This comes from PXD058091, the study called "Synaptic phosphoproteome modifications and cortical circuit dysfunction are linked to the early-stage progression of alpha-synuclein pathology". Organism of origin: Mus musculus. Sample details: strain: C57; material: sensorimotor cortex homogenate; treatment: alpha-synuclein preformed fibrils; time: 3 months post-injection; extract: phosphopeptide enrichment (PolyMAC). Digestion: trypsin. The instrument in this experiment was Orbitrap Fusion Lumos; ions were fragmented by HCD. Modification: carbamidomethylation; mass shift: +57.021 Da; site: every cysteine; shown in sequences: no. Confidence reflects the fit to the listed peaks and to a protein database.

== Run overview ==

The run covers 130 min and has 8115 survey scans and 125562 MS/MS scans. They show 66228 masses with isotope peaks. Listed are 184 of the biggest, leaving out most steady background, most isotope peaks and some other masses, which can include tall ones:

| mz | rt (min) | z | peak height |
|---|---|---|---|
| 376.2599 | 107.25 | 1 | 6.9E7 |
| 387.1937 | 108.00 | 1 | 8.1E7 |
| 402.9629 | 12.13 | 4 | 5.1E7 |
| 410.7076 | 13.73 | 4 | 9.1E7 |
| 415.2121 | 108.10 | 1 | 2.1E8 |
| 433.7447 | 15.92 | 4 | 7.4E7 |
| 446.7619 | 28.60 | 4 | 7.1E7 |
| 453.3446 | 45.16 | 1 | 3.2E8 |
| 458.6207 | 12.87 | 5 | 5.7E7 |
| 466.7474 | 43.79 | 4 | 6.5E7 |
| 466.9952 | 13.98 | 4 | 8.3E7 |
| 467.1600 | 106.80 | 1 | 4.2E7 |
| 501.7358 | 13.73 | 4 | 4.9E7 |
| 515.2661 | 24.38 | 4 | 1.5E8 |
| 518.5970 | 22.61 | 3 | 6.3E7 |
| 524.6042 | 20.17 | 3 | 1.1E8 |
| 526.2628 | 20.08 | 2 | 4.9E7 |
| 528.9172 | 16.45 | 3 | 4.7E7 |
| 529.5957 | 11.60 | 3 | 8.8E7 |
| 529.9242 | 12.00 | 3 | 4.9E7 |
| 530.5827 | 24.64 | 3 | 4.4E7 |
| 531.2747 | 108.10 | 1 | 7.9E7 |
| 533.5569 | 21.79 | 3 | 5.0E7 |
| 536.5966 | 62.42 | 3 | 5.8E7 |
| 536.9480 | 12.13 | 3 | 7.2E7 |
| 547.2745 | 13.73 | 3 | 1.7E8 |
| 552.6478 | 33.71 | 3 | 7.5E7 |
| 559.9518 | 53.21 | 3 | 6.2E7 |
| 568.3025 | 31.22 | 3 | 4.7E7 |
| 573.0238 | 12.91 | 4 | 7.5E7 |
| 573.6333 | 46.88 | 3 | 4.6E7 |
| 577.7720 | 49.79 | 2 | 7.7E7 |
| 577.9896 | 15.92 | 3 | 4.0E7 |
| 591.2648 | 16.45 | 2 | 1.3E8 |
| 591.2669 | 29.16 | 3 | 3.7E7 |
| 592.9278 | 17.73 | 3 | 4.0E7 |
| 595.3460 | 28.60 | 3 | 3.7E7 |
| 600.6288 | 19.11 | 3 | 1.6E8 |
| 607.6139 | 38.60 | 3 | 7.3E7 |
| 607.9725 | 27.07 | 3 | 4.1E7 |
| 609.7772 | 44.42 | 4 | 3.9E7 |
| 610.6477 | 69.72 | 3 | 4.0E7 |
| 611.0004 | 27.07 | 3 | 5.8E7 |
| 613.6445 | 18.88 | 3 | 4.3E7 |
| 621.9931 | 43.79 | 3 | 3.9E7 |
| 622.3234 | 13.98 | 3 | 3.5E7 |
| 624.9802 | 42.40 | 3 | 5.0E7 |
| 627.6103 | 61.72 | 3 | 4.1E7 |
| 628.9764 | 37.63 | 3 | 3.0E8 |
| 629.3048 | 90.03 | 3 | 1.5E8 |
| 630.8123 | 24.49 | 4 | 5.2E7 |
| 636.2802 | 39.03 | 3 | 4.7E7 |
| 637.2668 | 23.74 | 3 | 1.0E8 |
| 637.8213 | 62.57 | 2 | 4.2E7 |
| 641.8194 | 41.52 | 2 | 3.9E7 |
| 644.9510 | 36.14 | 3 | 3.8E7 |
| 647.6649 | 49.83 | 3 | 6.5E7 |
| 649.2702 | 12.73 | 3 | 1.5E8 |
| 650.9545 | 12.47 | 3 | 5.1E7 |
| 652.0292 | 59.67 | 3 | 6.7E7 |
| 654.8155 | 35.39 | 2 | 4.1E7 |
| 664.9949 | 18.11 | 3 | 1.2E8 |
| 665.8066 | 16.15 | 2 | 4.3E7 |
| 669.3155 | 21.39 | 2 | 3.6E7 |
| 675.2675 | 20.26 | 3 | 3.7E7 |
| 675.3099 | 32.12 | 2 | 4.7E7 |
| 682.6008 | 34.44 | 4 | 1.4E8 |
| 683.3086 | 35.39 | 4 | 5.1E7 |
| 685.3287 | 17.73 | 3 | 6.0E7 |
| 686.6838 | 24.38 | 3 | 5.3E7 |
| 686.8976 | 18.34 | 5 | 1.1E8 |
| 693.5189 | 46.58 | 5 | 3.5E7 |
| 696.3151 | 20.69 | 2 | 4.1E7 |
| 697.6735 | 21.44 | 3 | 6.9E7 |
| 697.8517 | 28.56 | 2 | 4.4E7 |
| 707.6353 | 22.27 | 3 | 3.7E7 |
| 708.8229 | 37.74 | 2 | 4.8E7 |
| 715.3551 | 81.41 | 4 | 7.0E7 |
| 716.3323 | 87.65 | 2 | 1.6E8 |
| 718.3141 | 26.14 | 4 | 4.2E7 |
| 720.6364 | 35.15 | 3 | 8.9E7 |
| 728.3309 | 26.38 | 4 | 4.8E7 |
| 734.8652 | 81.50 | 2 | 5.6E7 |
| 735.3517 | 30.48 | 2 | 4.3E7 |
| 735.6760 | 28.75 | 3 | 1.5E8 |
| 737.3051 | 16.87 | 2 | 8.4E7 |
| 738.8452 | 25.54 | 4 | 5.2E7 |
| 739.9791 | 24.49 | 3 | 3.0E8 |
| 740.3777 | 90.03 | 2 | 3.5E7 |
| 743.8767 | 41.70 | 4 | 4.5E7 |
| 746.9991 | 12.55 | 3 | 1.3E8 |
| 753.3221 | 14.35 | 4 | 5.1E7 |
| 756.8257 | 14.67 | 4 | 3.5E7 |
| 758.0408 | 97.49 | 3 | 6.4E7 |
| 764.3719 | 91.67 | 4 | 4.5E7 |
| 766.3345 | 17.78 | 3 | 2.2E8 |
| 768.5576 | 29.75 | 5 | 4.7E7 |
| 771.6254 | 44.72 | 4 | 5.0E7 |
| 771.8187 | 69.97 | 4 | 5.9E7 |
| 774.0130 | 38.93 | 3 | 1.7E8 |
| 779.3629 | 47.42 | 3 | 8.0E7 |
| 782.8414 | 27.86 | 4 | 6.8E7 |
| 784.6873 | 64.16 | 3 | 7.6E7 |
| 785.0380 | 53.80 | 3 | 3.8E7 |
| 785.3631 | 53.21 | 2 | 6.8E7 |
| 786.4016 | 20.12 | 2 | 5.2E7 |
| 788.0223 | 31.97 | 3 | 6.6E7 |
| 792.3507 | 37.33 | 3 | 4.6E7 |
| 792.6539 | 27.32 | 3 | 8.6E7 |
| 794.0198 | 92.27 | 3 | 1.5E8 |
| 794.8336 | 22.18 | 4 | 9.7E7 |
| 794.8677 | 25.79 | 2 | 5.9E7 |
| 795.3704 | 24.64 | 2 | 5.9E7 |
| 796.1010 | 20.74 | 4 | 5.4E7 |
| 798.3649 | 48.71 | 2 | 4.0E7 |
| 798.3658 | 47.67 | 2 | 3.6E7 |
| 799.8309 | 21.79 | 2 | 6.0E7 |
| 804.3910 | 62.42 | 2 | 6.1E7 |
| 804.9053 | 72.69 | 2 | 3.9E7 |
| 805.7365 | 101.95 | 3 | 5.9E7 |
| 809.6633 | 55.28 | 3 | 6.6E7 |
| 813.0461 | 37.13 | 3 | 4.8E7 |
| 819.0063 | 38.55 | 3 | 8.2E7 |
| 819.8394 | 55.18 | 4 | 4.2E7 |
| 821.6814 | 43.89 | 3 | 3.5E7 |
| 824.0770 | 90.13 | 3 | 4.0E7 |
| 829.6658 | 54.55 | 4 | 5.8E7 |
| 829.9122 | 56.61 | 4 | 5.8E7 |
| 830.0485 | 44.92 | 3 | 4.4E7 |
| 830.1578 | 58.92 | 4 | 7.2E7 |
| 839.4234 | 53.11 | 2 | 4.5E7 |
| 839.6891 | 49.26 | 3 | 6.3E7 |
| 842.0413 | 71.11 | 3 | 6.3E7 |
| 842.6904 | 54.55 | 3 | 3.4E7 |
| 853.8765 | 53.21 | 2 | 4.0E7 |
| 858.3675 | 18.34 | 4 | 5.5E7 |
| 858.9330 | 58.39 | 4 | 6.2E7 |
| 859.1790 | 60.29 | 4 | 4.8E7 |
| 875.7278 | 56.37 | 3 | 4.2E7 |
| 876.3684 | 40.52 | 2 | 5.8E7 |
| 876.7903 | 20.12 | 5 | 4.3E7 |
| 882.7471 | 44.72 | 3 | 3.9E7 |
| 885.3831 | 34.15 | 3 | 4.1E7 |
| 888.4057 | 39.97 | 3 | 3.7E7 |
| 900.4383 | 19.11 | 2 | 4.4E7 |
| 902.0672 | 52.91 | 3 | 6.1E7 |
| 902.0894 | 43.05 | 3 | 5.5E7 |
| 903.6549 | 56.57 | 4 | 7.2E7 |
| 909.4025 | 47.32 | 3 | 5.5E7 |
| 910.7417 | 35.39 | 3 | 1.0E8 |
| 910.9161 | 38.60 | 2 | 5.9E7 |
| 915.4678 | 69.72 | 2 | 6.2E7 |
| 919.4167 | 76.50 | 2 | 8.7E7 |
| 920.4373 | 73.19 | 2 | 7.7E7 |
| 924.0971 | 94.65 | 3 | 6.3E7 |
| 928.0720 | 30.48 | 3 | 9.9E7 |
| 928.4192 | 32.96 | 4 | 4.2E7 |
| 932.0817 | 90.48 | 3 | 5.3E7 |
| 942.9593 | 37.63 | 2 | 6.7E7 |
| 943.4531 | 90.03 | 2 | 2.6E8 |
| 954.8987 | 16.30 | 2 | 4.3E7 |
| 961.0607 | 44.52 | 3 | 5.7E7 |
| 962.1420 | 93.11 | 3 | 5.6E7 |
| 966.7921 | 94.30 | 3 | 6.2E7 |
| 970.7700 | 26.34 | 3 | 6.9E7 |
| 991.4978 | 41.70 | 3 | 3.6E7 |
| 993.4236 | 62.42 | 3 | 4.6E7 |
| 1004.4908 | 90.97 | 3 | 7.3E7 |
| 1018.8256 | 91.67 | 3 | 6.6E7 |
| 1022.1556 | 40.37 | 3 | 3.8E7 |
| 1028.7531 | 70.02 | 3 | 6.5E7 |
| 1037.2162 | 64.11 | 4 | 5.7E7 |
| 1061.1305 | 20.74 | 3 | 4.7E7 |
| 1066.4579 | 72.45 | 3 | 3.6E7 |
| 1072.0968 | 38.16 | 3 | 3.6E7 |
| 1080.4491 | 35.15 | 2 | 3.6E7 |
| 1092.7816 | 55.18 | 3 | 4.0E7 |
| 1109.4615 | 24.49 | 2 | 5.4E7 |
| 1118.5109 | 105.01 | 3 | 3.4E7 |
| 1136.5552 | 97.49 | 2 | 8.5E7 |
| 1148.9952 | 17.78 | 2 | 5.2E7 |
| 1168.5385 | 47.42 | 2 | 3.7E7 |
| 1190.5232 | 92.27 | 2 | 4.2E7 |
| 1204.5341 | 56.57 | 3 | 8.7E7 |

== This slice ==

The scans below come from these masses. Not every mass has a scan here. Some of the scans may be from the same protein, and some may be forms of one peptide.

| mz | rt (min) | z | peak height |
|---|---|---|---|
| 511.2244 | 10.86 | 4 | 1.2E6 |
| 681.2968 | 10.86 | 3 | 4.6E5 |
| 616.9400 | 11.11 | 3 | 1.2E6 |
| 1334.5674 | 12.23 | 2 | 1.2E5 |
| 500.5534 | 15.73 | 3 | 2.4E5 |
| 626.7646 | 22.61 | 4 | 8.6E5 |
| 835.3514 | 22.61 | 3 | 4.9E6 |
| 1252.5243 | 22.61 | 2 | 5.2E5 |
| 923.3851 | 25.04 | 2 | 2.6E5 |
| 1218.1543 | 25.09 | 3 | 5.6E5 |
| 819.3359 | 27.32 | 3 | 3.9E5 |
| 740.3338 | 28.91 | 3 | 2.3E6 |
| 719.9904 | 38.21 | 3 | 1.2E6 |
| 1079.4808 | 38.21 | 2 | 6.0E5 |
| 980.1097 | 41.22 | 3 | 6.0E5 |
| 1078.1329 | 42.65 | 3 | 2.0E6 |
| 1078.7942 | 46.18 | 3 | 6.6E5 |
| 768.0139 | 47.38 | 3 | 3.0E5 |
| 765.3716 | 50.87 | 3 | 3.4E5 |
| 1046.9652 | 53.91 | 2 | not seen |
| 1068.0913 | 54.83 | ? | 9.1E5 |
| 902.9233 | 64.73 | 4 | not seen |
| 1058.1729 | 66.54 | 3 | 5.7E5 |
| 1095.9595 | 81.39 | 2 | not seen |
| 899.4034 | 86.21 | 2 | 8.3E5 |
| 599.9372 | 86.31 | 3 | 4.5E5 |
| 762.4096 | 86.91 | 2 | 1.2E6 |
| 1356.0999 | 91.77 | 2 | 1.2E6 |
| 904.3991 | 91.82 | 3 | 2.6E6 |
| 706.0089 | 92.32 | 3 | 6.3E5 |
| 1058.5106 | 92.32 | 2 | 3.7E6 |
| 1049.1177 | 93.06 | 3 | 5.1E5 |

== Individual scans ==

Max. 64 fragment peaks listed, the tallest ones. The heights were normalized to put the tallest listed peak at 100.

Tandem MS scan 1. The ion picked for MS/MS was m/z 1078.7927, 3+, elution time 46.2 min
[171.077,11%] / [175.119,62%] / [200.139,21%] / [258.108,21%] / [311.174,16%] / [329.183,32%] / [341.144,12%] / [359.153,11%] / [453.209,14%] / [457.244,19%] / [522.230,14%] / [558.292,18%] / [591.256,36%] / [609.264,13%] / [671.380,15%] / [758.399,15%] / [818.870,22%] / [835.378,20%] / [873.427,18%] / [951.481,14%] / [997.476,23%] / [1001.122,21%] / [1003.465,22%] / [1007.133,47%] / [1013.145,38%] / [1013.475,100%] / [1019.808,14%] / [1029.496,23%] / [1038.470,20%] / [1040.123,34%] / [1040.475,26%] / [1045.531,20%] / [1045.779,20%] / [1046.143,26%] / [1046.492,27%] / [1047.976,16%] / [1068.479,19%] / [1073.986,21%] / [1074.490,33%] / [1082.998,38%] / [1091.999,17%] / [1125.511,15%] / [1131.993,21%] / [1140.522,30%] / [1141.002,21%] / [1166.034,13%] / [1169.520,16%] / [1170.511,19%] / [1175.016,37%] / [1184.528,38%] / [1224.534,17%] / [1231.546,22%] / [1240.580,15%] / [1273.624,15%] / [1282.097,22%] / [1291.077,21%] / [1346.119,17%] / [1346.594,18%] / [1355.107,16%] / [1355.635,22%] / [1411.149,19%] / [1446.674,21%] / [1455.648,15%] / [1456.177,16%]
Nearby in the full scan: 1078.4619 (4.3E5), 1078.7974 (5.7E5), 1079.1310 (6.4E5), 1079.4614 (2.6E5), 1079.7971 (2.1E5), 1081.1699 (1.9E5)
ID: KAEGATLS[Phospho]NATGAVESTSQAGDRGSVSS[Phospho]YDR picked at isotope +2, probability 0.20; else KAEGATLSNATGAVESTSQAGDRGS[Phospho]VSS[Phospho]YDR picked at isotope +2, probability 0.10; else KAEGATLSNATGAVESTS[Phospho]QAGDRGSVSS[Phospho]YDR picked at isotope +2, probability 0.10; else KAEGATLSNATGAVES[Phospho]TSQAGDRGSVSS[Phospho]YDR picked at isotope +2, probability 0.05
Protein: Protein kinase C and casein kinase substrate in neurons protein 1 (Pacsin1, Q61644), if the peptide is right
Ion assignments, assuming the first:
mz,ion
175.119,y1
453.209,y3
1141.002,y22 2+
200.139,b2
329.183,b3
457.244,b5
558.292,b6
671.380,b7
591.256,b12 2+
1170.511,b24 2+
522.230,y4-H3PO4
609.264,y5-H3PO4
1091.999,y22-H3PO4 2+
1131.993,y22-H2O 2+
311.174,b3-H2O
258.108,AEG internal

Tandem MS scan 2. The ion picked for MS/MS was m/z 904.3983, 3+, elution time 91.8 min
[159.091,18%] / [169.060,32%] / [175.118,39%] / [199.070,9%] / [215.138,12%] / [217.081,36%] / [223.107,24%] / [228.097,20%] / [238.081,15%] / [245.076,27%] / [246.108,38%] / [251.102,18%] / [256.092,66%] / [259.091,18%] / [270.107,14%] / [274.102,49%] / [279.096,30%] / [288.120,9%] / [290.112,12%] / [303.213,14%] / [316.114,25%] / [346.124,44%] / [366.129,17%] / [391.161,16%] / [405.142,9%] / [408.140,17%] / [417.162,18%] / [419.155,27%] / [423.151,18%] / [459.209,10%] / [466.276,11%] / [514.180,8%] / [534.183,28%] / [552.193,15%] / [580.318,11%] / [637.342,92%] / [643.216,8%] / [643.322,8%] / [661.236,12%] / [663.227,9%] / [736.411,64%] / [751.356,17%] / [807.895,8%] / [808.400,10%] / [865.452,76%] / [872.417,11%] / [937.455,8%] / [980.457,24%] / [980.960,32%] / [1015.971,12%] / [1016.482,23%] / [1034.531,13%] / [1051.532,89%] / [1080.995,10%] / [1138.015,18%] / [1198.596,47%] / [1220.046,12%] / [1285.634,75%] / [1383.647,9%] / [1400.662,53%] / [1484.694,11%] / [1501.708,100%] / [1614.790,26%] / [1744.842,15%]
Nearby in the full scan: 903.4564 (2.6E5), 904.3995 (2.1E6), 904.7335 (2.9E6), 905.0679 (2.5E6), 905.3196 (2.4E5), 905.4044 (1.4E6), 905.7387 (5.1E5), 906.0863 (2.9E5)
ID: [Acetyl]-SGSYDEASEEITDSFWEVGNYKR, probability 0.99
Protein: Protein kinase C and casein kinase substrate in neurons protein 1 (Pacsin1, Q61644)
Ion assignments:
mz,ion
175.118,y1
303.213,y2
466.276,y3
580.318,y4
637.342,y5
736.411,y6
865.452,y7
1051.532,y8
1198.596,y9
1285.634,y10
643.322,y10 2+
1400.662,y11
1501.708,y12
751.356,y12 2+
1614.790,y13
807.895,y13 2+
872.417,y14 2+
980.457,y16 2+
1015.971,y17 2+
1138.015,y19 2+
274.102,b3
552.193,b5
1383.647,y11-NH3
1484.694,y12-NH3
169.060,b2-H2O
256.092,b3-H2O
419.155,b4-H2O
534.183,b5-H2O
663.227,b6-H2O
246.108,a3
199.070,SE-H2O internal
215.138,IT internal
217.081,SE internal
223.107,SY-CO internal
245.076,DE internal
251.102,SY internal
259.091,EE internal
270.107,EAS-H2O internal
279.096,YD internal
288.120,EAS internal
316.114,DEA internal
346.124,SEE internal
366.129,SYD internal
408.140,YDE internal
417.162,EASE internal
423.151,GSYD internal
459.209,SEEI internal
159.091,W immonium
808.400,y13 2+ isotope
980.960,y16 2+ isotope

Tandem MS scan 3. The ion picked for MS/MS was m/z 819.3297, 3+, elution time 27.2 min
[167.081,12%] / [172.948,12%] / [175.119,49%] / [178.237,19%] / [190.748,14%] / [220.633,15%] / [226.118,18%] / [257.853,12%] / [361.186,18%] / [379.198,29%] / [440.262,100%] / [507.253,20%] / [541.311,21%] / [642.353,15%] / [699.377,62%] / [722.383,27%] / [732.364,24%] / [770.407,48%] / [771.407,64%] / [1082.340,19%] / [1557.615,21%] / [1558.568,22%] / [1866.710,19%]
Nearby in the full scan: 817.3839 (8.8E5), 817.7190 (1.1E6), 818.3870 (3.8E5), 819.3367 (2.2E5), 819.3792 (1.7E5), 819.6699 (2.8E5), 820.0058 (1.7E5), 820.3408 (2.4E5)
ID: AGPPPSPGAPS[Phospho]DDDDDDAGTTPPAR, probability 0.90
Protein: Beta-1 adrenergic receptor (Adrb1, P34971)
Ion assignments:
mz,ion
175.119,y1
440.262,y4
220.633,y4 2+
541.311,y5
642.353,y6
699.377,y7
770.407,y8
226.118,b3
507.253,b6
732.364,b9
379.198,PPPS internal

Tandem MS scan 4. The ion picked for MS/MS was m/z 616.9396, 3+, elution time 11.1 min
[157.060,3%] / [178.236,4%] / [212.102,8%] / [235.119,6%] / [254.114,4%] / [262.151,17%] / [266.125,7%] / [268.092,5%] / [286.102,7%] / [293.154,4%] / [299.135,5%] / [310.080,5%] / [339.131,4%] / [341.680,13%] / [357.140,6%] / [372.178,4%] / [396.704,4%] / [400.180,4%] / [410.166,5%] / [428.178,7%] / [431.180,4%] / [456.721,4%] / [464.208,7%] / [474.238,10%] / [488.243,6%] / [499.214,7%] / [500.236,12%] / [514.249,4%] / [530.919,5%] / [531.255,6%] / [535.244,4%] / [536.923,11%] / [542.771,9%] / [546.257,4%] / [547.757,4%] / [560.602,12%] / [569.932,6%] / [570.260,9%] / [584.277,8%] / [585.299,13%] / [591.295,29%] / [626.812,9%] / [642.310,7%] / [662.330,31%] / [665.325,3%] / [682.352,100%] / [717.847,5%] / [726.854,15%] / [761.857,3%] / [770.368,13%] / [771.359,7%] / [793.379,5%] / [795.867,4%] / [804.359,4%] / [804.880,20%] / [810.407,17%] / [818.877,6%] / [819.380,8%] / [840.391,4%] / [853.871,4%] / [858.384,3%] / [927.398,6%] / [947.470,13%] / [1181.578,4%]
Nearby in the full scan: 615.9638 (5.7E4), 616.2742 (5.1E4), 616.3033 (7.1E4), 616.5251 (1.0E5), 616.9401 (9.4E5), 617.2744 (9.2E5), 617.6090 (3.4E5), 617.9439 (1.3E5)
ID: AAS[Phospho]SEAAPHHQPPPESR, probability 0.98
Protein: Striated muscle-specific serine/threonine-protein kinase (Speg, Q62407)
Ion assignments:
mz,ion
262.151,y2
488.243,y4
585.299,y5
293.154,y5 2+
682.352,y6
341.680,y6 2+
810.407,y7
947.470,y8
474.238,y8 2+
542.771,y9 2+
1181.578,y10
591.295,y10 2+
626.812,y11 2+
662.330,y12 2+
726.854,y13 2+
770.368,y14 2+
853.871,y15 2+
310.080,b3
665.325,y6-NH3
793.379,y7-NH3
396.704,y7-H2O 2+
717.847,y13-H2O 2+
761.857,y14-NH3 2+
804.880,y15-H3PO4 2+
840.391,y16-H3PO4 2+
212.102,b3-H3PO4
299.135,b4-H3PO4
428.178,b5-H3PO4
499.214,b6-H3PO4
804.359,b9-H3PO4
535.244,b11-H3PO4 2+
584.277,p-H3PO4 3+
235.119,PH internal
266.125,HQ internal
372.178,PHH internal
500.236,PHHQ internal

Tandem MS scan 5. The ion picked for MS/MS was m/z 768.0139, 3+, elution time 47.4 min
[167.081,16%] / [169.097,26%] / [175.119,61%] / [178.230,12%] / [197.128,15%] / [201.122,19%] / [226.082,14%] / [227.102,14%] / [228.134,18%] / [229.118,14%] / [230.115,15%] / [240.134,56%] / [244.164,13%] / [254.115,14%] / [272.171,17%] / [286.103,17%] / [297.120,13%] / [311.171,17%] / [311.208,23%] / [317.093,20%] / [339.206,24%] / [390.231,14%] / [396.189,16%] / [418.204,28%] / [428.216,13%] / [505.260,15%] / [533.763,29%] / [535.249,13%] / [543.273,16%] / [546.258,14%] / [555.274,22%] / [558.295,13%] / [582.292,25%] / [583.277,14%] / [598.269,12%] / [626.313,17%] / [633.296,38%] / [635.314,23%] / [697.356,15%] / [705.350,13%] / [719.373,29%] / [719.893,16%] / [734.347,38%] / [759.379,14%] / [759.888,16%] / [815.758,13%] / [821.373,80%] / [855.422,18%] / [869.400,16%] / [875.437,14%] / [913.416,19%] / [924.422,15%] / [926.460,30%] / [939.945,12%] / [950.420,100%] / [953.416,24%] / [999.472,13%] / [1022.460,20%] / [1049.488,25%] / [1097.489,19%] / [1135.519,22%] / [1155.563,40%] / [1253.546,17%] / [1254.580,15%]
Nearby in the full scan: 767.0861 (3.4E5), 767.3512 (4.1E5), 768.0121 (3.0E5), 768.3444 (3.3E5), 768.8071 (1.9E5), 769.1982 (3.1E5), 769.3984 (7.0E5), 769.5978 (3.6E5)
ID: KAEGATLS[Phospho]N[Deamidated]ATGAVESTSQAGDR, probability 0.90
Protein: Protein kinase C and casein kinase substrate in neurons protein 1 (Pacsin1, Q61644)
Ion assignments:
mz,ion
175.119,y1
418.204,y4
546.258,y5
633.296,y6
734.347,y7
821.373,y8
950.420,y9
1049.488,y10
558.295,b6
1253.546,b13
311.171,b3-H2O
855.422,b9-H3PO4
428.216,b9-H3PO4 2+
926.460,b10-H3PO4
1155.563,b13-H3PO4
228.134,GAV internal
230.115,GAT internal

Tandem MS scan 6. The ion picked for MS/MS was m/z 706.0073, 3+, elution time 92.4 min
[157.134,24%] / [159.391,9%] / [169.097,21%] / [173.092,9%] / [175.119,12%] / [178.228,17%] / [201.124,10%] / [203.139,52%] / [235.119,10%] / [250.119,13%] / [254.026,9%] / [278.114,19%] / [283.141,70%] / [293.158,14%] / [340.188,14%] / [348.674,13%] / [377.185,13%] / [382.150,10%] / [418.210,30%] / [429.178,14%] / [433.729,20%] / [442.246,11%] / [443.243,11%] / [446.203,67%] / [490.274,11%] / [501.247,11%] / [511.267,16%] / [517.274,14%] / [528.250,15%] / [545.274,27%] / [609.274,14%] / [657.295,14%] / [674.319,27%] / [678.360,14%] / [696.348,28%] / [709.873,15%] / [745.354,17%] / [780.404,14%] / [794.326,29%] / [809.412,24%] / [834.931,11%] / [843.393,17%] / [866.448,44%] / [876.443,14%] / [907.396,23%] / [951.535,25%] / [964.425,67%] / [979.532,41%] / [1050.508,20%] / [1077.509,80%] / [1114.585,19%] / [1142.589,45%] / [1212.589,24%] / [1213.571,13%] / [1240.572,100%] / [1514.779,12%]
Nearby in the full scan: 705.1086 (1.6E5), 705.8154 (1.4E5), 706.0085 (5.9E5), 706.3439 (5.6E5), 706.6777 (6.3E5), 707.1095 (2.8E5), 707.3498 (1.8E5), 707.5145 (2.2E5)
ID: GRLDS[Phospho]GQLGLYPANYVEAI, probability 0.99
Protein: Protein kinase C and casein kinase substrate in neurons protein 1 (Pacsin1, Q61644)
Ion assignments:
mz,ion
203.139,y2
876.443,y8
442.246,b4
794.326,b7
907.396,b8
964.425,b9
1077.509,b10
1240.572,b11
843.393,b15 2+
511.267,b5-H3PO4
696.348,b7-H3PO4
348.674,b7-H3PO4 2+
809.412,b8-H3PO4
866.448,b9-H3PO4
433.729,b9-H3PO4 2+
979.532,b10-H3PO4
490.274,b10-H3PO4 2+
1142.589,b11-H3PO4
169.097,PA internal
250.119,NY-CO internal
278.114,NY internal
283.141,PAN internal
377.185,NYV internal
446.203,YPAN internal
545.274,PANYV internal
674.319,PANYVE internal

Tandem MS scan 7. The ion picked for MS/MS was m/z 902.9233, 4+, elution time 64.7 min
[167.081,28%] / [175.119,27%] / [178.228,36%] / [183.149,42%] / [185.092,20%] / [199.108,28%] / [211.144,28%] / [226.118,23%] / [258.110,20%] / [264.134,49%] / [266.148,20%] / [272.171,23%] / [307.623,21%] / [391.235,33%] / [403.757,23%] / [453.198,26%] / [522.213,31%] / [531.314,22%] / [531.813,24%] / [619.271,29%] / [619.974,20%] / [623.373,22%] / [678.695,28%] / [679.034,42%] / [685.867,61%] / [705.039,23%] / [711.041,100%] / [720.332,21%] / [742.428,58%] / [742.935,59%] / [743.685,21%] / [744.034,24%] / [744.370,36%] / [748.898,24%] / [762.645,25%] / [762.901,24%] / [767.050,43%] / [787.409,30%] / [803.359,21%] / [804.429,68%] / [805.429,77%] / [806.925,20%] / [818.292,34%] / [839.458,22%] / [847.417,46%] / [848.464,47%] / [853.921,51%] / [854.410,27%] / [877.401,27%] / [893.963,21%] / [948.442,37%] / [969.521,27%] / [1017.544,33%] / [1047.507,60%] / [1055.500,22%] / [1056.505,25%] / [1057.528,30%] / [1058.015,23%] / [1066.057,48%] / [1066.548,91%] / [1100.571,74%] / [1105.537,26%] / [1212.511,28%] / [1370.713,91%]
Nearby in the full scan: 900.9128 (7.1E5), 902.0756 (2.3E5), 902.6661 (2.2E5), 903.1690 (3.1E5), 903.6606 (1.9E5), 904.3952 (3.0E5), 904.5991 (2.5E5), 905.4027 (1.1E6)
ID: no reliable match

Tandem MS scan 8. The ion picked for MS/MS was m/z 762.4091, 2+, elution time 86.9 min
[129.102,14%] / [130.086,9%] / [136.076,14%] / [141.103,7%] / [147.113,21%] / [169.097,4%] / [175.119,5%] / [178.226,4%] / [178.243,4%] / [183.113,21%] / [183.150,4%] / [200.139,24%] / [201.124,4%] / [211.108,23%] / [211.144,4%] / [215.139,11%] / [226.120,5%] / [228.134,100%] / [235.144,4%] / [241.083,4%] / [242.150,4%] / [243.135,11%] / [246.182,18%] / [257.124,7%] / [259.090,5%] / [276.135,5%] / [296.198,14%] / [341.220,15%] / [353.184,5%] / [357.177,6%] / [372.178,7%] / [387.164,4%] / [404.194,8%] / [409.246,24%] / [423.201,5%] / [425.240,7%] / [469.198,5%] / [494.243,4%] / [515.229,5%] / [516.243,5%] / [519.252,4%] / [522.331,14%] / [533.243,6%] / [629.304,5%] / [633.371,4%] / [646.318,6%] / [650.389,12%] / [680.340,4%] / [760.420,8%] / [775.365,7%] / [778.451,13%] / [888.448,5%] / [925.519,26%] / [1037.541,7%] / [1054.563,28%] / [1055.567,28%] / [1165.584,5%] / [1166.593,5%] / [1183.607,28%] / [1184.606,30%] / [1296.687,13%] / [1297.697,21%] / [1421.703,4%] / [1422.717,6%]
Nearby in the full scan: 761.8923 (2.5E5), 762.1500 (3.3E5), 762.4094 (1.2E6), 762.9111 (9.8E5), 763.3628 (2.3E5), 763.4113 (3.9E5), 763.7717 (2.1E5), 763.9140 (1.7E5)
ID: LNLEEFQQLYVK, probability 0.99
Protein: Visinin-like protein 1 (Vsnl1, P62761)
Ion assignments:
mz,ion
147.113,y1
246.182,y2
409.246,y3
522.331,y4
650.389,y5
778.451,y6
925.519,y7
1054.563,y8
1183.607,y9
1296.687,y10
228.134,b2
341.220,b3
129.102,y1-H2O
130.086,y1-NH3
633.371,y5-NH3
1037.541,y8-NH3
1165.584,y9-H2O
211.108,b2-NH3
200.139,a2
215.139,LE-CO internal
242.150,QL internal
243.135,LE internal
257.124,QQ internal
276.135,FQ internal
357.177,NLE internal
372.178,LEE internal
404.194,FQQ internal
136.076,Y immonium
1055.567,y8 isotope
1166.593,y9-H2O isotope
1184.606,y9 isotope

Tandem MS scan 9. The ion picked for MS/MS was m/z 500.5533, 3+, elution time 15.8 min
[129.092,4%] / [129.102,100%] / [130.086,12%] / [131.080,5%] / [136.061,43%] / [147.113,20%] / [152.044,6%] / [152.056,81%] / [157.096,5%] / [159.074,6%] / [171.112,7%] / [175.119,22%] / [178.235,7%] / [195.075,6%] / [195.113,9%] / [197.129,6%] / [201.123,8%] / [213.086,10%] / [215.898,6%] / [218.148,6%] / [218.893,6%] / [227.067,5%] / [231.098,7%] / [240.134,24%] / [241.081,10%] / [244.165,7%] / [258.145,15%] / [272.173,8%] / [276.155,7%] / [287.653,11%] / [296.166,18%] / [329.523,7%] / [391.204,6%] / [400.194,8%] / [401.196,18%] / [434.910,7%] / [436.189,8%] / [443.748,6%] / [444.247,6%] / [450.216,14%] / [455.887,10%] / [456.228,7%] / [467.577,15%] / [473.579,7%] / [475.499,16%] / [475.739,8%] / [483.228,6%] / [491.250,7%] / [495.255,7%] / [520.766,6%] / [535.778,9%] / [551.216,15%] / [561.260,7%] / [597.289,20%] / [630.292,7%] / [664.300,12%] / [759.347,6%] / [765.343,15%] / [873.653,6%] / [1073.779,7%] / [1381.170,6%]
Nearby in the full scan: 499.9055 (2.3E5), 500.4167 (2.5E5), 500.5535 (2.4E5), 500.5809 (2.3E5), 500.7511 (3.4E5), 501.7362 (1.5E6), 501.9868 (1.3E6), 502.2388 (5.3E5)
ID: KSAPSS[Phospho]PTLDCEK, probability 0.55; else KSAPS[Phospho]SPTLDCEK, probability 0.20; else KS[Phospho]APSSPTLDCEK, probability 0.10
Protein: Nuclear distribution protein nudE-like 1 (Ndel1, Q9ERR1)
Ion assignments, assuming the first:
mz,ion
147.113,y1
276.155,y2
436.189,y3
551.216,y4
664.300,y5
765.343,y6
129.102,y1-H2O
130.086,y1-NH3
258.145,y2-H2O

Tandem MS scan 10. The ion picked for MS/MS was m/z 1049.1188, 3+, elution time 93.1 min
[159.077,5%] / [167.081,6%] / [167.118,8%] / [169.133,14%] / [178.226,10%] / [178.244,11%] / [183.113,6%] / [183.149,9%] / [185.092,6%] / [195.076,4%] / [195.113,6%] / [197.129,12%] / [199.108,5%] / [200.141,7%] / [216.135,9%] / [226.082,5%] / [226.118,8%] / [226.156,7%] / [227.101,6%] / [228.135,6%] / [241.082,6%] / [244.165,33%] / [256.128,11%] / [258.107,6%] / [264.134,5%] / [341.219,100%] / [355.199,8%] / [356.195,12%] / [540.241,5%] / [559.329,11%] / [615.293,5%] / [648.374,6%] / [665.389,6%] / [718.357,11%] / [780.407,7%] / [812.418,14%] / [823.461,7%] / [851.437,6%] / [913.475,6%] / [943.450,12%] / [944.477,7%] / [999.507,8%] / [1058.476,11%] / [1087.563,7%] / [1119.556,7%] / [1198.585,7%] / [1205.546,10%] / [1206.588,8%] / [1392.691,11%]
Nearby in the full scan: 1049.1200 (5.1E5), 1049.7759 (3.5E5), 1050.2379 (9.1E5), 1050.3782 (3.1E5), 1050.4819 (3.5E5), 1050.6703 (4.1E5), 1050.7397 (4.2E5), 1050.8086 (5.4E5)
ID: SAPVLNQIFEEGES[Phospho]DDEFDMDENLPPK, probability 0.90
Protein: SNF-related serine/threonine-protein kinase (Snrk, Q8VDU5)
Ion assignments:
mz,ion
244.165,y2
341.219,y3
812.418,y7
943.450,y8
1058.476,y9
1205.546,y10
159.077,b2
256.128,b3
355.199,b4
823.461,b8
226.156,y2-H2O
228.135,a3
167.118,PP-CO internal
169.133,PV-CO internal
195.113,PP internal
197.129,PV internal
356.195,LNQ internal

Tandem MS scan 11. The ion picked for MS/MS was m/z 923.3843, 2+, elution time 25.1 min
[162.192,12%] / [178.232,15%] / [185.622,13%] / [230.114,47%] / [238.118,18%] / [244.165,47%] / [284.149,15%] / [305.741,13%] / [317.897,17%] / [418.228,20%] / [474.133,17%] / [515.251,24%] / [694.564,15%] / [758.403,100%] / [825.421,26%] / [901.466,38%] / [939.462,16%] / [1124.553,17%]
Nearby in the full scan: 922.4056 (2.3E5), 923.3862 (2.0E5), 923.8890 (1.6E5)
ID: TQSS[Phospho]SCEDLPSTTQPK, probability 0.20; else TQSSS[Phospho]CEDLPSTTQPK, probability 0.20; else TQS[Phospho]SSCEDLPSTTQPK, probability 0.20
Protein: Isoform 3 of Peripheral plasma membrane protein CASK (Cask, O70589-3), if the peptide is right
Ion assignments, assuming the first:
mz,ion
244.165,y2
758.403,y7
230.114,b2

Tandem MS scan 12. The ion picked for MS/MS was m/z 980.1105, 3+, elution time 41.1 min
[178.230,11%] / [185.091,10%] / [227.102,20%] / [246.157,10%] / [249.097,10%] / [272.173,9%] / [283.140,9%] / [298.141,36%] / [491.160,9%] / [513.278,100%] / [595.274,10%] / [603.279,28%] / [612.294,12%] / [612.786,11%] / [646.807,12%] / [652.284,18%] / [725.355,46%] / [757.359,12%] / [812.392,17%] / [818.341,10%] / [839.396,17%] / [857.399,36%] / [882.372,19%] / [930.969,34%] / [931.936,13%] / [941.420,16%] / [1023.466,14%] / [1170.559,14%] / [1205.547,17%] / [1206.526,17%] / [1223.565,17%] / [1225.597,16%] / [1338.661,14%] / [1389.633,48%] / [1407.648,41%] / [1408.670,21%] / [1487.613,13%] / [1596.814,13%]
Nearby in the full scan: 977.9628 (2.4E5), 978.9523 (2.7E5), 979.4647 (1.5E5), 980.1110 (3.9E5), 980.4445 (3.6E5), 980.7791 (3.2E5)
ID: TPSKDQEAPS[Phospho]PEALPSPGQESPDGPSPR, probability 0.45; else TPSKDQEAPSPEALPS[Phospho]PGQESPDGPSPR, probability 0.40
Protein: Striated muscle-specific serine/threonine-protein kinase (Speg, Q62407)
Ion assignments, assuming the first:
mz,ion
272.173,y2
513.278,y5
725.355,y7
812.392,y8
941.420,y9
1223.565,y12
612.294,y12 2+
1407.648,y14
1205.547,y23 2+
857.399,b8
1206.526,y12-NH3
603.279,y12-H2O 2+
646.807,y13-H2O 2+
1389.633,y14-H2O
839.396,b8-H2O
1023.466,b10-H3PO4
185.091,PS internal
227.102,PE internal
283.140,PGQ internal
298.141,EAP internal

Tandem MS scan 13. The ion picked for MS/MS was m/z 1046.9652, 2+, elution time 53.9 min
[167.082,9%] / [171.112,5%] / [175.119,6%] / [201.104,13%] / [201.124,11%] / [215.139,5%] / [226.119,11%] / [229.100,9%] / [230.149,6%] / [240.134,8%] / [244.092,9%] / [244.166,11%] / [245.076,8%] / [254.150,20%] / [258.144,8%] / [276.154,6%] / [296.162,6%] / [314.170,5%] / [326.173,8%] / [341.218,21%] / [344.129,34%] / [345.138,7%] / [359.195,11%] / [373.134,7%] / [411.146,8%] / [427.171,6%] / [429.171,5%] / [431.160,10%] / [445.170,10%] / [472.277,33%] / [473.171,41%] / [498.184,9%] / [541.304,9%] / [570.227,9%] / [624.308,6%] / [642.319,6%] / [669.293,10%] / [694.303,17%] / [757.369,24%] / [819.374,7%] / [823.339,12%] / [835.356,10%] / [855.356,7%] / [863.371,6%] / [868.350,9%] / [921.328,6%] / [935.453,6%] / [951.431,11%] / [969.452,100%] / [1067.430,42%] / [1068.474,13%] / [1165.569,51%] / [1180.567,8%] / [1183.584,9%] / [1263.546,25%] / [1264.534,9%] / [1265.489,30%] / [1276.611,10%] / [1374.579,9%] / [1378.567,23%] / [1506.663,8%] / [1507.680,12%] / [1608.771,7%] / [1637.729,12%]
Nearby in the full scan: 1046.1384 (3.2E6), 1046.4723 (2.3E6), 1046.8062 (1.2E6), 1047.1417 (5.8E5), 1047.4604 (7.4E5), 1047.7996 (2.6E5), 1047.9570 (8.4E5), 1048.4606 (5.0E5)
ID: AGDELTKLGEEDEQGWCR, probability 0.90
Protein: Protein kinase C and casein kinase substrate in neurons protein 1 (Pacsin1, Q61644)
Ion assignments:
mz,ion
175.119,y1
835.356,y6
1265.489,y10
1378.567,y11
1506.663,y12
244.092,b3
373.134,b4
694.303,b13 2+
345.138,a4

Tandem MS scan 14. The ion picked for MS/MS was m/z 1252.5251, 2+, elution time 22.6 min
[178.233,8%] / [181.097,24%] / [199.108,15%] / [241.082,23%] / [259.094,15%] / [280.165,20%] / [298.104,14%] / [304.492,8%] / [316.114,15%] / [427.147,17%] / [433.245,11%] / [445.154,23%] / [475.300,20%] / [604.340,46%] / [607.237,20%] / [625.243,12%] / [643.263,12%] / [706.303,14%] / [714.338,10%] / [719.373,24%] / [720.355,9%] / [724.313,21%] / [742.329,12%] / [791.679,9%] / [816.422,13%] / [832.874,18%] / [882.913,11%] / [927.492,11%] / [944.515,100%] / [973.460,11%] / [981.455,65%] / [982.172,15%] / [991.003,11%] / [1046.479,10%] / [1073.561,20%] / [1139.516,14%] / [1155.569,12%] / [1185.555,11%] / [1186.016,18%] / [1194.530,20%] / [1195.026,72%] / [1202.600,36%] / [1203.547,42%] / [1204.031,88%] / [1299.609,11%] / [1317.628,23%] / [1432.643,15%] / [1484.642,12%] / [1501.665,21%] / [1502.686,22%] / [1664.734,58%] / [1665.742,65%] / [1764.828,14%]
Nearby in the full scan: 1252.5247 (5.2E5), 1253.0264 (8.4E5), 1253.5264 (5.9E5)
ID: EGEEPTVYS[Phospho]DDEEPKDETARK, probability 0.99
Protein: Membrane-associated progesterone receptor component 1 (Pgrmc1, O55022)
Ion assignments:
mz,ion
475.300,y4
604.340,y5
719.373,y6
944.515,y8
1073.561,y9
1202.600,y10
1317.628,y11
1432.643,y12
316.114,b3
445.154,b4
643.263,b6
742.329,b7
927.492,y8-NH3
1185.555,y10-NH3
1299.609,y11-H2O
1501.665,y13-H3PO4
1664.734,y14-H3PO4
832.874,y14-H3PO4 2+
981.455,y17-H3PO4 2+
298.104,b3-H2O
427.147,b4-H2O
625.243,b6-H2O
724.313,b7-H2O
1203.547,p-H3PO4 2+
181.097,PT-H2O internal
199.108,PT internal
241.082,EE-H2O internal
259.094,EE internal
1665.742,y14-H3PO4 isotope

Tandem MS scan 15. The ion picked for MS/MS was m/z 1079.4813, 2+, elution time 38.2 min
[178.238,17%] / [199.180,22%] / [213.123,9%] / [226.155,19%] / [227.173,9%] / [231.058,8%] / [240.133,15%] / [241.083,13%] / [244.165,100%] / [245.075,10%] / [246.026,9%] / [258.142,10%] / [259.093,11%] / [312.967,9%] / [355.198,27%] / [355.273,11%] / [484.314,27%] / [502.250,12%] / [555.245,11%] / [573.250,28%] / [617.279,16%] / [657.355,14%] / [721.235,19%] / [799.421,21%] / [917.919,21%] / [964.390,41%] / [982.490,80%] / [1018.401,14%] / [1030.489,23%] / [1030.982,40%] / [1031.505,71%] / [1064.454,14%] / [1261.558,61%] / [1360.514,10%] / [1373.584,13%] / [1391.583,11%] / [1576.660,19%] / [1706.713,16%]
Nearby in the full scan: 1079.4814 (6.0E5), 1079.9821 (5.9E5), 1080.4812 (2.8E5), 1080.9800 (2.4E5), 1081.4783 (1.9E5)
ID: LLKEGEEPTVYS[Phospho]DDEEPK, probability 0.85
Protein: Membrane-associated progesterone receptor component 1 (Pgrmc1, O55022)
Ion assignments:
mz,ion
244.165,y2
502.250,y4
617.279,y5
227.173,b2
355.273,b3
484.314,b4
799.421,b7
226.155,y2-H2O
355.198,y3-H2O
964.390,y8-H3PO4
1261.558,y11-H3PO4
1576.660,y14-H3PO4
199.180,a2
1030.489,p-H3PO4 2+
241.083,EE-H2O internal
245.075,DE internal
259.093,EE internal
1030.982,p-H3PO4 2+ isotope

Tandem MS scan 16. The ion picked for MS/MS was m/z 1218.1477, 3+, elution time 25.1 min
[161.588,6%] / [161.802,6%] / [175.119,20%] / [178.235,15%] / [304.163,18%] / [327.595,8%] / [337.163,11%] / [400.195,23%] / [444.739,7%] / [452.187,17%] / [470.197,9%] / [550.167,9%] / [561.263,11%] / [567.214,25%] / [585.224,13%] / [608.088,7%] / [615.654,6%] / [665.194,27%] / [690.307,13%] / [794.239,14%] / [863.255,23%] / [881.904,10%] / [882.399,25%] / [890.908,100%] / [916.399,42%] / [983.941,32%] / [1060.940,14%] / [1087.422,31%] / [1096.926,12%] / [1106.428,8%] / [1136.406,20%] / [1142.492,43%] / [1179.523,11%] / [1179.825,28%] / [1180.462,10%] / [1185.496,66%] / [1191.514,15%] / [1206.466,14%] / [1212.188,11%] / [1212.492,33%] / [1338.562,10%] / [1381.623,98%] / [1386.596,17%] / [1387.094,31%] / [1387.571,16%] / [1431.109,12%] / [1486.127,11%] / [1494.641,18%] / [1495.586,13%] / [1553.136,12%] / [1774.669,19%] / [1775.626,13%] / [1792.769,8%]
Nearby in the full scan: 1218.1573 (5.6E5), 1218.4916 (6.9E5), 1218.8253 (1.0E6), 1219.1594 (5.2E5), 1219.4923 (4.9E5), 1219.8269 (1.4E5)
ID: [Gln->pyro-Glu]-QRS[Phospho]DDESPSTSSGSSDADQRDPAAPEPEEQEER, probability 0.85
Protein: Ubiquitin-conjugating enzyme E2 E3 (Ube2e3, P52483)
Ion assignments:
mz,ion
175.119,y1
304.163,y2
561.263,y4
690.307,y5
916.399,y7
1142.492,y9
1381.623,y12
890.908,y15 2+
983.941,y17 2+
1386.596,y26 2+
1494.641,y28 2+
550.167,b4
665.194,b5
794.239,b6
1136.406,b21 2+
881.904,y15-H2O 2+
882.399,y15-NH3 2+
1191.514,y22-H2O 2+
1486.127,y28-NH3 2+
337.163,b3-H3PO4
452.187,b4-H3PO4
567.214,b5-H3PO4
863.255,b7-H2O
1774.669,b18-H3PO4
1087.422,b21-H3PO4 2+
1185.496,p-H3PO4 3+
400.195,DQR internal
1387.094,y26 2+ isotope

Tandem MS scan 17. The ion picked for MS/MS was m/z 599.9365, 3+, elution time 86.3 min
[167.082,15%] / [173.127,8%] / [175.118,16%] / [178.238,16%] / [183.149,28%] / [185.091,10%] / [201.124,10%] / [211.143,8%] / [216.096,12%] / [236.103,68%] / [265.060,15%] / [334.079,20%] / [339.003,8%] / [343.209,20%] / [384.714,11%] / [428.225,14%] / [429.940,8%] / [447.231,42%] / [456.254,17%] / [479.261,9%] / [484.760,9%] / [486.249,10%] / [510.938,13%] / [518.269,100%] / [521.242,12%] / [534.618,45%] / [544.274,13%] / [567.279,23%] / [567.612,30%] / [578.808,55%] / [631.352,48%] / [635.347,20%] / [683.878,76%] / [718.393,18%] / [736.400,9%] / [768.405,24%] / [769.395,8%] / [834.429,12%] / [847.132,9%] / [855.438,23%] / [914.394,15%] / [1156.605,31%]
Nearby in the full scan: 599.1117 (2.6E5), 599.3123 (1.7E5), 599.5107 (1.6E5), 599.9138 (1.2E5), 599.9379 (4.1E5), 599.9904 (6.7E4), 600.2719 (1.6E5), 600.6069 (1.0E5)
ID: S[Phospho]PS[Phospho]PISTLSHLAGSAGR, probability 0.99
Protein: Metabotropic glutamate receptor 5 (Grm5, Q3UVX5)
Ion assignments:
mz,ion
175.118,y1
447.231,y5
518.269,y6
631.352,y7
768.405,y8
384.714,y8 2+
855.438,y9
428.225,y9 2+
484.760,y10 2+
1156.605,y12
578.808,y12 2+
635.347,y13 2+
683.878,y14 2+
456.254,y14 3+
265.060,b2
718.393,y15-H3PO4 2+
167.082,b2-H3PO4
334.079,b3-H3PO4
567.279,p-H3PO4 3+
173.127,IS-CO internal
183.149,PI-CO internal
201.124,IS internal
211.143,PI internal
216.096,AGS internal
567.612,p-H3PO4 3+ isotope

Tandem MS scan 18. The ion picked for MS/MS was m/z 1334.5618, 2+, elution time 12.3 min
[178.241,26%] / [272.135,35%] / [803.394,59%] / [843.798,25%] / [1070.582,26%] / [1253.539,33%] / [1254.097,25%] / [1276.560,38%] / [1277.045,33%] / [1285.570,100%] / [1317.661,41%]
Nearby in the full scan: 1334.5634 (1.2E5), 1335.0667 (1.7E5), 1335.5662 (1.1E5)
ID: RDSSEGPPGS[Phospho]EGDGGGQSKPSSGGGVDK, probability 0.20; else RDSS[Phospho]EGPPGSEGDGGGQSKPSSGGGVDK, probability 0.20; else RDS[Phospho]SEGPPGSEGDGGGQSKPSSGGGVDK, probability 0.20
Protein: SNF-related serine/threonine-protein kinase (Snrk, Q8VDU5), if the peptide is right
Ion assignments, assuming the first:
mz,ion
803.394,y9
1317.661,y15
272.135,b2
1285.570,p-H3PO4 2+

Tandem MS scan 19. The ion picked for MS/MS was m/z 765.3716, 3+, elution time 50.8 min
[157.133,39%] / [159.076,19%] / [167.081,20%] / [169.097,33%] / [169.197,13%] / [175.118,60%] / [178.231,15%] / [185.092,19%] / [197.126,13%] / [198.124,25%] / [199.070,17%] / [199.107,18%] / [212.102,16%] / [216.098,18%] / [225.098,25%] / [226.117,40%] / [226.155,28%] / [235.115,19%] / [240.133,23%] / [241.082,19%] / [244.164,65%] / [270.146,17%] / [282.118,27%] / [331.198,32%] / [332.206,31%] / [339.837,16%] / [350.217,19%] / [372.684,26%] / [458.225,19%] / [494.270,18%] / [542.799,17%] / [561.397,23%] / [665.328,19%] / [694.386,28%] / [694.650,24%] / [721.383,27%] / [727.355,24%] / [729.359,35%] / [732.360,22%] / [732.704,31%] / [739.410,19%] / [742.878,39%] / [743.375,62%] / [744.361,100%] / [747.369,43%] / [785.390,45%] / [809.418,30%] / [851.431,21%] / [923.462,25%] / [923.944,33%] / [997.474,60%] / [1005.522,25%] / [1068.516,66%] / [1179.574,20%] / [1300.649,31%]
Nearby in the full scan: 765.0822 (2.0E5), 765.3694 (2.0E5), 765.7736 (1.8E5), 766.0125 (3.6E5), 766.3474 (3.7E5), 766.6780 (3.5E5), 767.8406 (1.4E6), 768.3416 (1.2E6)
ID: LVHSGPGKGS[Phospho]PQAGMDLSFATR picked at isotope +1, probability 0.85; else LVHS[Phospho]GPGKGSPQAGMDLSFATR picked at isotope +1, probability 0.05
Protein: Beta-1-syntrophin (Sntb1, Q99L88)
Ion assignments, assuming the first:
mz,ion
175.118,y1
694.386,y6
809.418,y7
997.474,y9
1068.516,y10
350.217,b3
494.270,b5
332.206,b3-H2O
212.102,GPG internal
282.118,HSG internal

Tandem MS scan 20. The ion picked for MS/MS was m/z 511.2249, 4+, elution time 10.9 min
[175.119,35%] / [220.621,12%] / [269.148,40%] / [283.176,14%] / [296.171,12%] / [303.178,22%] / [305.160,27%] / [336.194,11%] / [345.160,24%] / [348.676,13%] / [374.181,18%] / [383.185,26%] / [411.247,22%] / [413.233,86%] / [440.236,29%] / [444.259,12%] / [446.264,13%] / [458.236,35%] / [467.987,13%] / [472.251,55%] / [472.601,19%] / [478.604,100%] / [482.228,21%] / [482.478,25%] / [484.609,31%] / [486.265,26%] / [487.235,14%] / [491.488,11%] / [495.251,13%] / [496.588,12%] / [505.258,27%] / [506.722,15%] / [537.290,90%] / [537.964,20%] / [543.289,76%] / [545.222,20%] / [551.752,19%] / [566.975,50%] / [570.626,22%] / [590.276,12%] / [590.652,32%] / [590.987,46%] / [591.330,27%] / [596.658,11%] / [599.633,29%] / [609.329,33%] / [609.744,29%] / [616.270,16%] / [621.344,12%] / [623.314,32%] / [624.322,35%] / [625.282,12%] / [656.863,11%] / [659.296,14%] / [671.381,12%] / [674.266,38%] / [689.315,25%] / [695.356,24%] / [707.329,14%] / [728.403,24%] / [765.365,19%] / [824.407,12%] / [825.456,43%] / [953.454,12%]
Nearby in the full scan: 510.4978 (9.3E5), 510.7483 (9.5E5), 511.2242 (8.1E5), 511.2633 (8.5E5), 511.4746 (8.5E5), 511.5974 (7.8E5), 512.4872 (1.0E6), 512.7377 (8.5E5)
ID: RVSEHSS[Phospho]PEEEASPHQR, probability 0.85; else RVSEHS[Phospho]SPEEEASPHQR, probability 0.10
Protein: Protein phosphatase 1 regulatory subunit 1B (Ppp1r1b, Q60829)
Ion assignments, assuming the first:
mz,ion
175.119,y1
303.178,y2
440.236,y3
220.621,y3 2+
537.290,y4
269.148,y4 2+
624.322,y5
695.356,y6
824.407,y7
953.454,y8
590.276,y10 2+
472.251,b4
305.160,b5 2+
348.676,b6 2+
545.222,b9 2+
609.744,b10 2+
674.266,b11 2+
765.365,b7-H3PO4
383.185,b7-H3PO4 2+
625.282,b11-H3PO4 2+
444.259,a4
506.722,p-H2O 4+

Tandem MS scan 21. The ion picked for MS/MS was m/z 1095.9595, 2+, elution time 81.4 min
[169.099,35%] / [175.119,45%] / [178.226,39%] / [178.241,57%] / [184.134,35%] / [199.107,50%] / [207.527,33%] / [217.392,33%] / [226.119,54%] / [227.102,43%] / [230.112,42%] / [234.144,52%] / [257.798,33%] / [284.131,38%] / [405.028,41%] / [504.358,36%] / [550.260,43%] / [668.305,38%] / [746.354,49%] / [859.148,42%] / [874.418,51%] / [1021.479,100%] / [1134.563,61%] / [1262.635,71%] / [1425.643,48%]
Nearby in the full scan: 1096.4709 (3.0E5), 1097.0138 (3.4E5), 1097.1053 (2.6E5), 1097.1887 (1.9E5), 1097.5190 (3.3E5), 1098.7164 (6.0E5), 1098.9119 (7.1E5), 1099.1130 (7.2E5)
ID: YS[Phospho]FDGDYGALFQSHSYPR picked at isotope +1, probability 0.60; else YSFDGDY[Phospho]GALFQSHSYPR picked at isotope +1, probability 0.25
Protein: Leucine-rich repeat and fibronectin type III domain-containing protein 1 (Lrfn1, Q2WF71)
Ion assignments, assuming the first:
mz,ion
175.119,y1
746.354,y6
874.418,y7
1021.479,y8
1134.563,y9
1262.635,y11

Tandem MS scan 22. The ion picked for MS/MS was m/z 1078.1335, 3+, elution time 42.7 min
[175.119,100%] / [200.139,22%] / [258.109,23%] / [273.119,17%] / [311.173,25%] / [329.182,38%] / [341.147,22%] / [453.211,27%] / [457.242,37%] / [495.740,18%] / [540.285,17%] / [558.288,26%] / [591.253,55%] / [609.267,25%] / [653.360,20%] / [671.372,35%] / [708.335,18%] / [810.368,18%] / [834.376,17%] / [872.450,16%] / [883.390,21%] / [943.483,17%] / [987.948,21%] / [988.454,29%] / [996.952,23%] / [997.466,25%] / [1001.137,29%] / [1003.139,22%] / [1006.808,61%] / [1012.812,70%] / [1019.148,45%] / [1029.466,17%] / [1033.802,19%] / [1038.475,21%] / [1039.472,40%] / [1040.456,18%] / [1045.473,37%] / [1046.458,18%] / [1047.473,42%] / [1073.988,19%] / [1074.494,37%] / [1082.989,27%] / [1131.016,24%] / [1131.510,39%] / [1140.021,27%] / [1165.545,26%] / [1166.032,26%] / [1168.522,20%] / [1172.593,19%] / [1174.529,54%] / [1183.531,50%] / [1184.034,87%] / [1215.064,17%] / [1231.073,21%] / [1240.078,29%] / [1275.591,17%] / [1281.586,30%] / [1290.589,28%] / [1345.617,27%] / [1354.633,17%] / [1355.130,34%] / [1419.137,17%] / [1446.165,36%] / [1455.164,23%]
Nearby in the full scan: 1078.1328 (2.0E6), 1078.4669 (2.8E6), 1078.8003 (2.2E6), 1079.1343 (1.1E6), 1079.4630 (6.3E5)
ID: KAEGATLSNATGAVESTSQAGDRGS[Phospho]VSS[Phospho]YDR, probability 0.25; else KAEGATLSNATGAVESTSQAGDRGS[Phospho]VS[Phospho]SYDR, probability 0.15; else KAEGATLSNATGAVESTS[Phospho]QAGDRGSVSS[Phospho]YDR, probability 0.10; else KAEGATLSNATGAVES[Phospho]TSQAGDRGSVSS[Phospho]YDR, probability 0.10
Protein: Protein kinase C and casein kinase substrate in neurons protein 1 (Pacsin1, Q61644), if the peptide is right
Ion assignments, assuming the first:
mz,ion
175.119,y1
453.211,y3
200.139,b2
329.182,b3
457.242,b5
558.288,b6
671.372,b7
872.450,b9
943.483,b10
1172.593,b13
273.119,y2-NH3
609.267,y5-H3PO4
708.335,y6-H3PO4
311.173,b3-H2O
540.285,b6-H2O
653.360,b7-H2O
1045.473,p-H3PO4 3+
258.109,AEG internal

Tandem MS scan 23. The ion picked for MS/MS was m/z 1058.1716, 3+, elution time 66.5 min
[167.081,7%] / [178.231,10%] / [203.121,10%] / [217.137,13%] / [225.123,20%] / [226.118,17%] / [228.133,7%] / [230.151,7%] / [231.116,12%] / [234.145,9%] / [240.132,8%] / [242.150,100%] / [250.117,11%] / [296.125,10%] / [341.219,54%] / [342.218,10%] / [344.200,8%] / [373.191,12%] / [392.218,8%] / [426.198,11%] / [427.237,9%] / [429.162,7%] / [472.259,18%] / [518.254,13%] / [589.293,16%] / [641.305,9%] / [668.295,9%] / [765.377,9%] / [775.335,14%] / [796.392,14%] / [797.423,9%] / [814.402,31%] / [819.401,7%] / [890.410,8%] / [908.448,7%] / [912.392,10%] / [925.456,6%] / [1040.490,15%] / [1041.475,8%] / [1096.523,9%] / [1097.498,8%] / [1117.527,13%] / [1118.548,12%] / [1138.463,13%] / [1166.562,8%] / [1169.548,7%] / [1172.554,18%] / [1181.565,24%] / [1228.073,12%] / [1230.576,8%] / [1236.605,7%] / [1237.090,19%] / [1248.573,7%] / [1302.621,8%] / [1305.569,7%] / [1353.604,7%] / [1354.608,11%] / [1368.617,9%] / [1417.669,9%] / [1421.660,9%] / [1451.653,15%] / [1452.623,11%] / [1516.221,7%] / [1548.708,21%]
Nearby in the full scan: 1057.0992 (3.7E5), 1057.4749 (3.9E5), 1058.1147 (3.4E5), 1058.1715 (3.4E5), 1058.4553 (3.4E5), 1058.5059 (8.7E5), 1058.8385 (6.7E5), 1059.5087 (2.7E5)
ID: LQVMIQPSEDIVRPENGPEQPQAGS[Phospho]SASK, probability 0.75; else LQVMIQPSEDIVRPENGPEQPQAGSS[Phospho]ASK, probability 0.10
Protein: Sodium- and chloride-dependent GABA transporter 1 (Slc6a1, P31648)
Ion assignments, assuming the first:
mz,ion
234.145,y2
392.218,y4
912.392,y9
242.150,b2
341.219,b3
472.259,b4
518.254,y6-H3PO4
589.293,y7-H3PO4
814.402,y9-H3PO4
1181.565,y23-H3PO4 2+
225.123,b2-NH3
344.200,VMI internal
373.191,MIQ internal
429.162,PSED internal

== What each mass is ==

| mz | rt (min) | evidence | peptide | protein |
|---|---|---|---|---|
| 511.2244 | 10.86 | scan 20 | RVSEHSS[Phospho]PEEEASPHQR (site uncertain) | Ppp1r1b |
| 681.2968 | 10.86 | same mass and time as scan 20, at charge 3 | RVSEHSS[Phospho]PEEEASPHQR (site uncertain) | Ppp1r1b |
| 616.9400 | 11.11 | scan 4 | AAS[Phospho]SEAAPHHQPPPESR | Speg |
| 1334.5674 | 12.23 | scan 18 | RDSSEGPPGS[Phospho]EGDGGGQSKPSSGGGVDK (only a guess) | Snrk, if the peptide is right |
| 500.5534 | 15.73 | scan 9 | KSAPSS[Phospho]PTLDCEK (site uncertain) | Ndel1 |
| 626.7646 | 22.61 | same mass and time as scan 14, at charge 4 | EGEEPTVYS[Phospho]DDEEPKDETARK | Pgrmc1 |
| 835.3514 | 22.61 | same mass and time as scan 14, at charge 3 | EGEEPTVYS[Phospho]DDEEPKDETARK | Pgrmc1 |
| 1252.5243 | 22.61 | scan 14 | EGEEPTVYS[Phospho]DDEEPKDETARK | Pgrmc1 |
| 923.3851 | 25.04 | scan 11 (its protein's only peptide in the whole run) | TQSS[Phospho]SCEDLPSTTQPK (only a guess) | Cask, if the peptide is right (rests on one peptide) |
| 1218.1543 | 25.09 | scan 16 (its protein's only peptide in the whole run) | [Gln->pyro-Glu]-QRS[Phospho]DDESPSTSSGSSDADQRDPAAPEPEEQEER | Ube2e3 (rests on one peptide) |
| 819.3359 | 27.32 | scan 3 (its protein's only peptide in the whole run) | AGPPPSPGAPS[Phospho]DDDDDDAGTTPPAR | Adrb1 (rests on one peptide) |
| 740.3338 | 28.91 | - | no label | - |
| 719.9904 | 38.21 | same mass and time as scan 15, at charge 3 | LLKEGEEPTVYS[Phospho]DDEEPK | Pgrmc1 |
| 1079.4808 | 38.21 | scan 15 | LLKEGEEPTVYS[Phospho]DDEEPK | Pgrmc1 |
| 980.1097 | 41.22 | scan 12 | TPSKDQEAPS[Phospho]PEALPSPGQESPDGPSPR (site uncertain) | Speg |
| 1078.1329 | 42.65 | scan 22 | KAEGATLSNATGAVESTSQAGDRGS[Phospho]VSS[Phospho]YDR (only a guess) | Pacsin1, if the peptide is right |
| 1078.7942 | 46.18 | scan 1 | KAEGATLS[Phospho]NATGAVESTSQAGDRGSVSS[Phospho]YDR picked at isotope +2 (only a guess) | Pacsin1, if the peptide is right |
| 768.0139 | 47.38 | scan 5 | KAEGATLS[Phospho]N[Deamidated]ATGAVESTSQAGDR | Pacsin1 |
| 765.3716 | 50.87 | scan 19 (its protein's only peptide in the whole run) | LVHSGPGKGS[Phospho]PQAGMDLSFATR picked at isotope +1 (site uncertain) | Sntb1 (rests on one peptide) |
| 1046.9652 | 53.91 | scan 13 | AGDELTKLGEEDEQGWCR | Pacsin1 |
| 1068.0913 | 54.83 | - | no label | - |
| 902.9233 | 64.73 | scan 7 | no label | - |
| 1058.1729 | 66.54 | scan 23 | LQVMIQPSEDIVRPENGPEQPQAGS[Phospho]SASK (site uncertain) | Slc6a1 |
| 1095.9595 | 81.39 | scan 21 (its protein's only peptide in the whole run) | YS[Phospho]FDGDYGALFQSHSYPR picked at isotope +1 (site uncertain) | Lrfn1 (rests on one peptide) |
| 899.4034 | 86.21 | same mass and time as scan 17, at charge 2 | S[Phospho]PS[Phospho]PISTLSHLAGSAGR | Grm5 |
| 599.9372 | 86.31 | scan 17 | S[Phospho]PS[Phospho]PISTLSHLAGSAGR | Grm5 |
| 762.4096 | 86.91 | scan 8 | LNLEEFQQLYVK | Vsnl1 |
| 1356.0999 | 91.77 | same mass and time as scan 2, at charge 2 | [Acetyl]-SGSYDEASEEITDSFWEVGNYKR | Pacsin1 |
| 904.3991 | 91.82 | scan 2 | [Acetyl]-SGSYDEASEEITDSFWEVGNYKR | Pacsin1 |
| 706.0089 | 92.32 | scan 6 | GRLDS[Phospho]GQLGLYPANYVEAI | Pacsin1 |
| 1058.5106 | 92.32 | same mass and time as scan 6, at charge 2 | GRLDS[Phospho]GQLGLYPANYVEAI | Pacsin1 |
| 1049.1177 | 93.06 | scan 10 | SAPVLNQIFEEGES[Phospho]DDEFDMDENLPPK | Snrk |

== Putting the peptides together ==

- Scans 2, 5, 6 and 13: 4 peptides of Protein kinase C and casein kinase substrate in neurons protein 1 (Pacsin1, Q61644). These scans cover residues 2-24, 319-341 and 405-441 of its 441 residues. Scans 1 and 22 may belong here too.
- Scans 4 and 12: 2 peptides of Striated muscle-specific serine/threonine-protein kinase (Speg, Q62407). These scans cover residues 1984-2011 and 2112-2128 of its 3262 residues.
- Scans 14 and 15: 2 peptides of Membrane-associated progesterone receptor component 1 (Pgrmc1, O55022). These scans cover residues 170-193 of its 195 residues.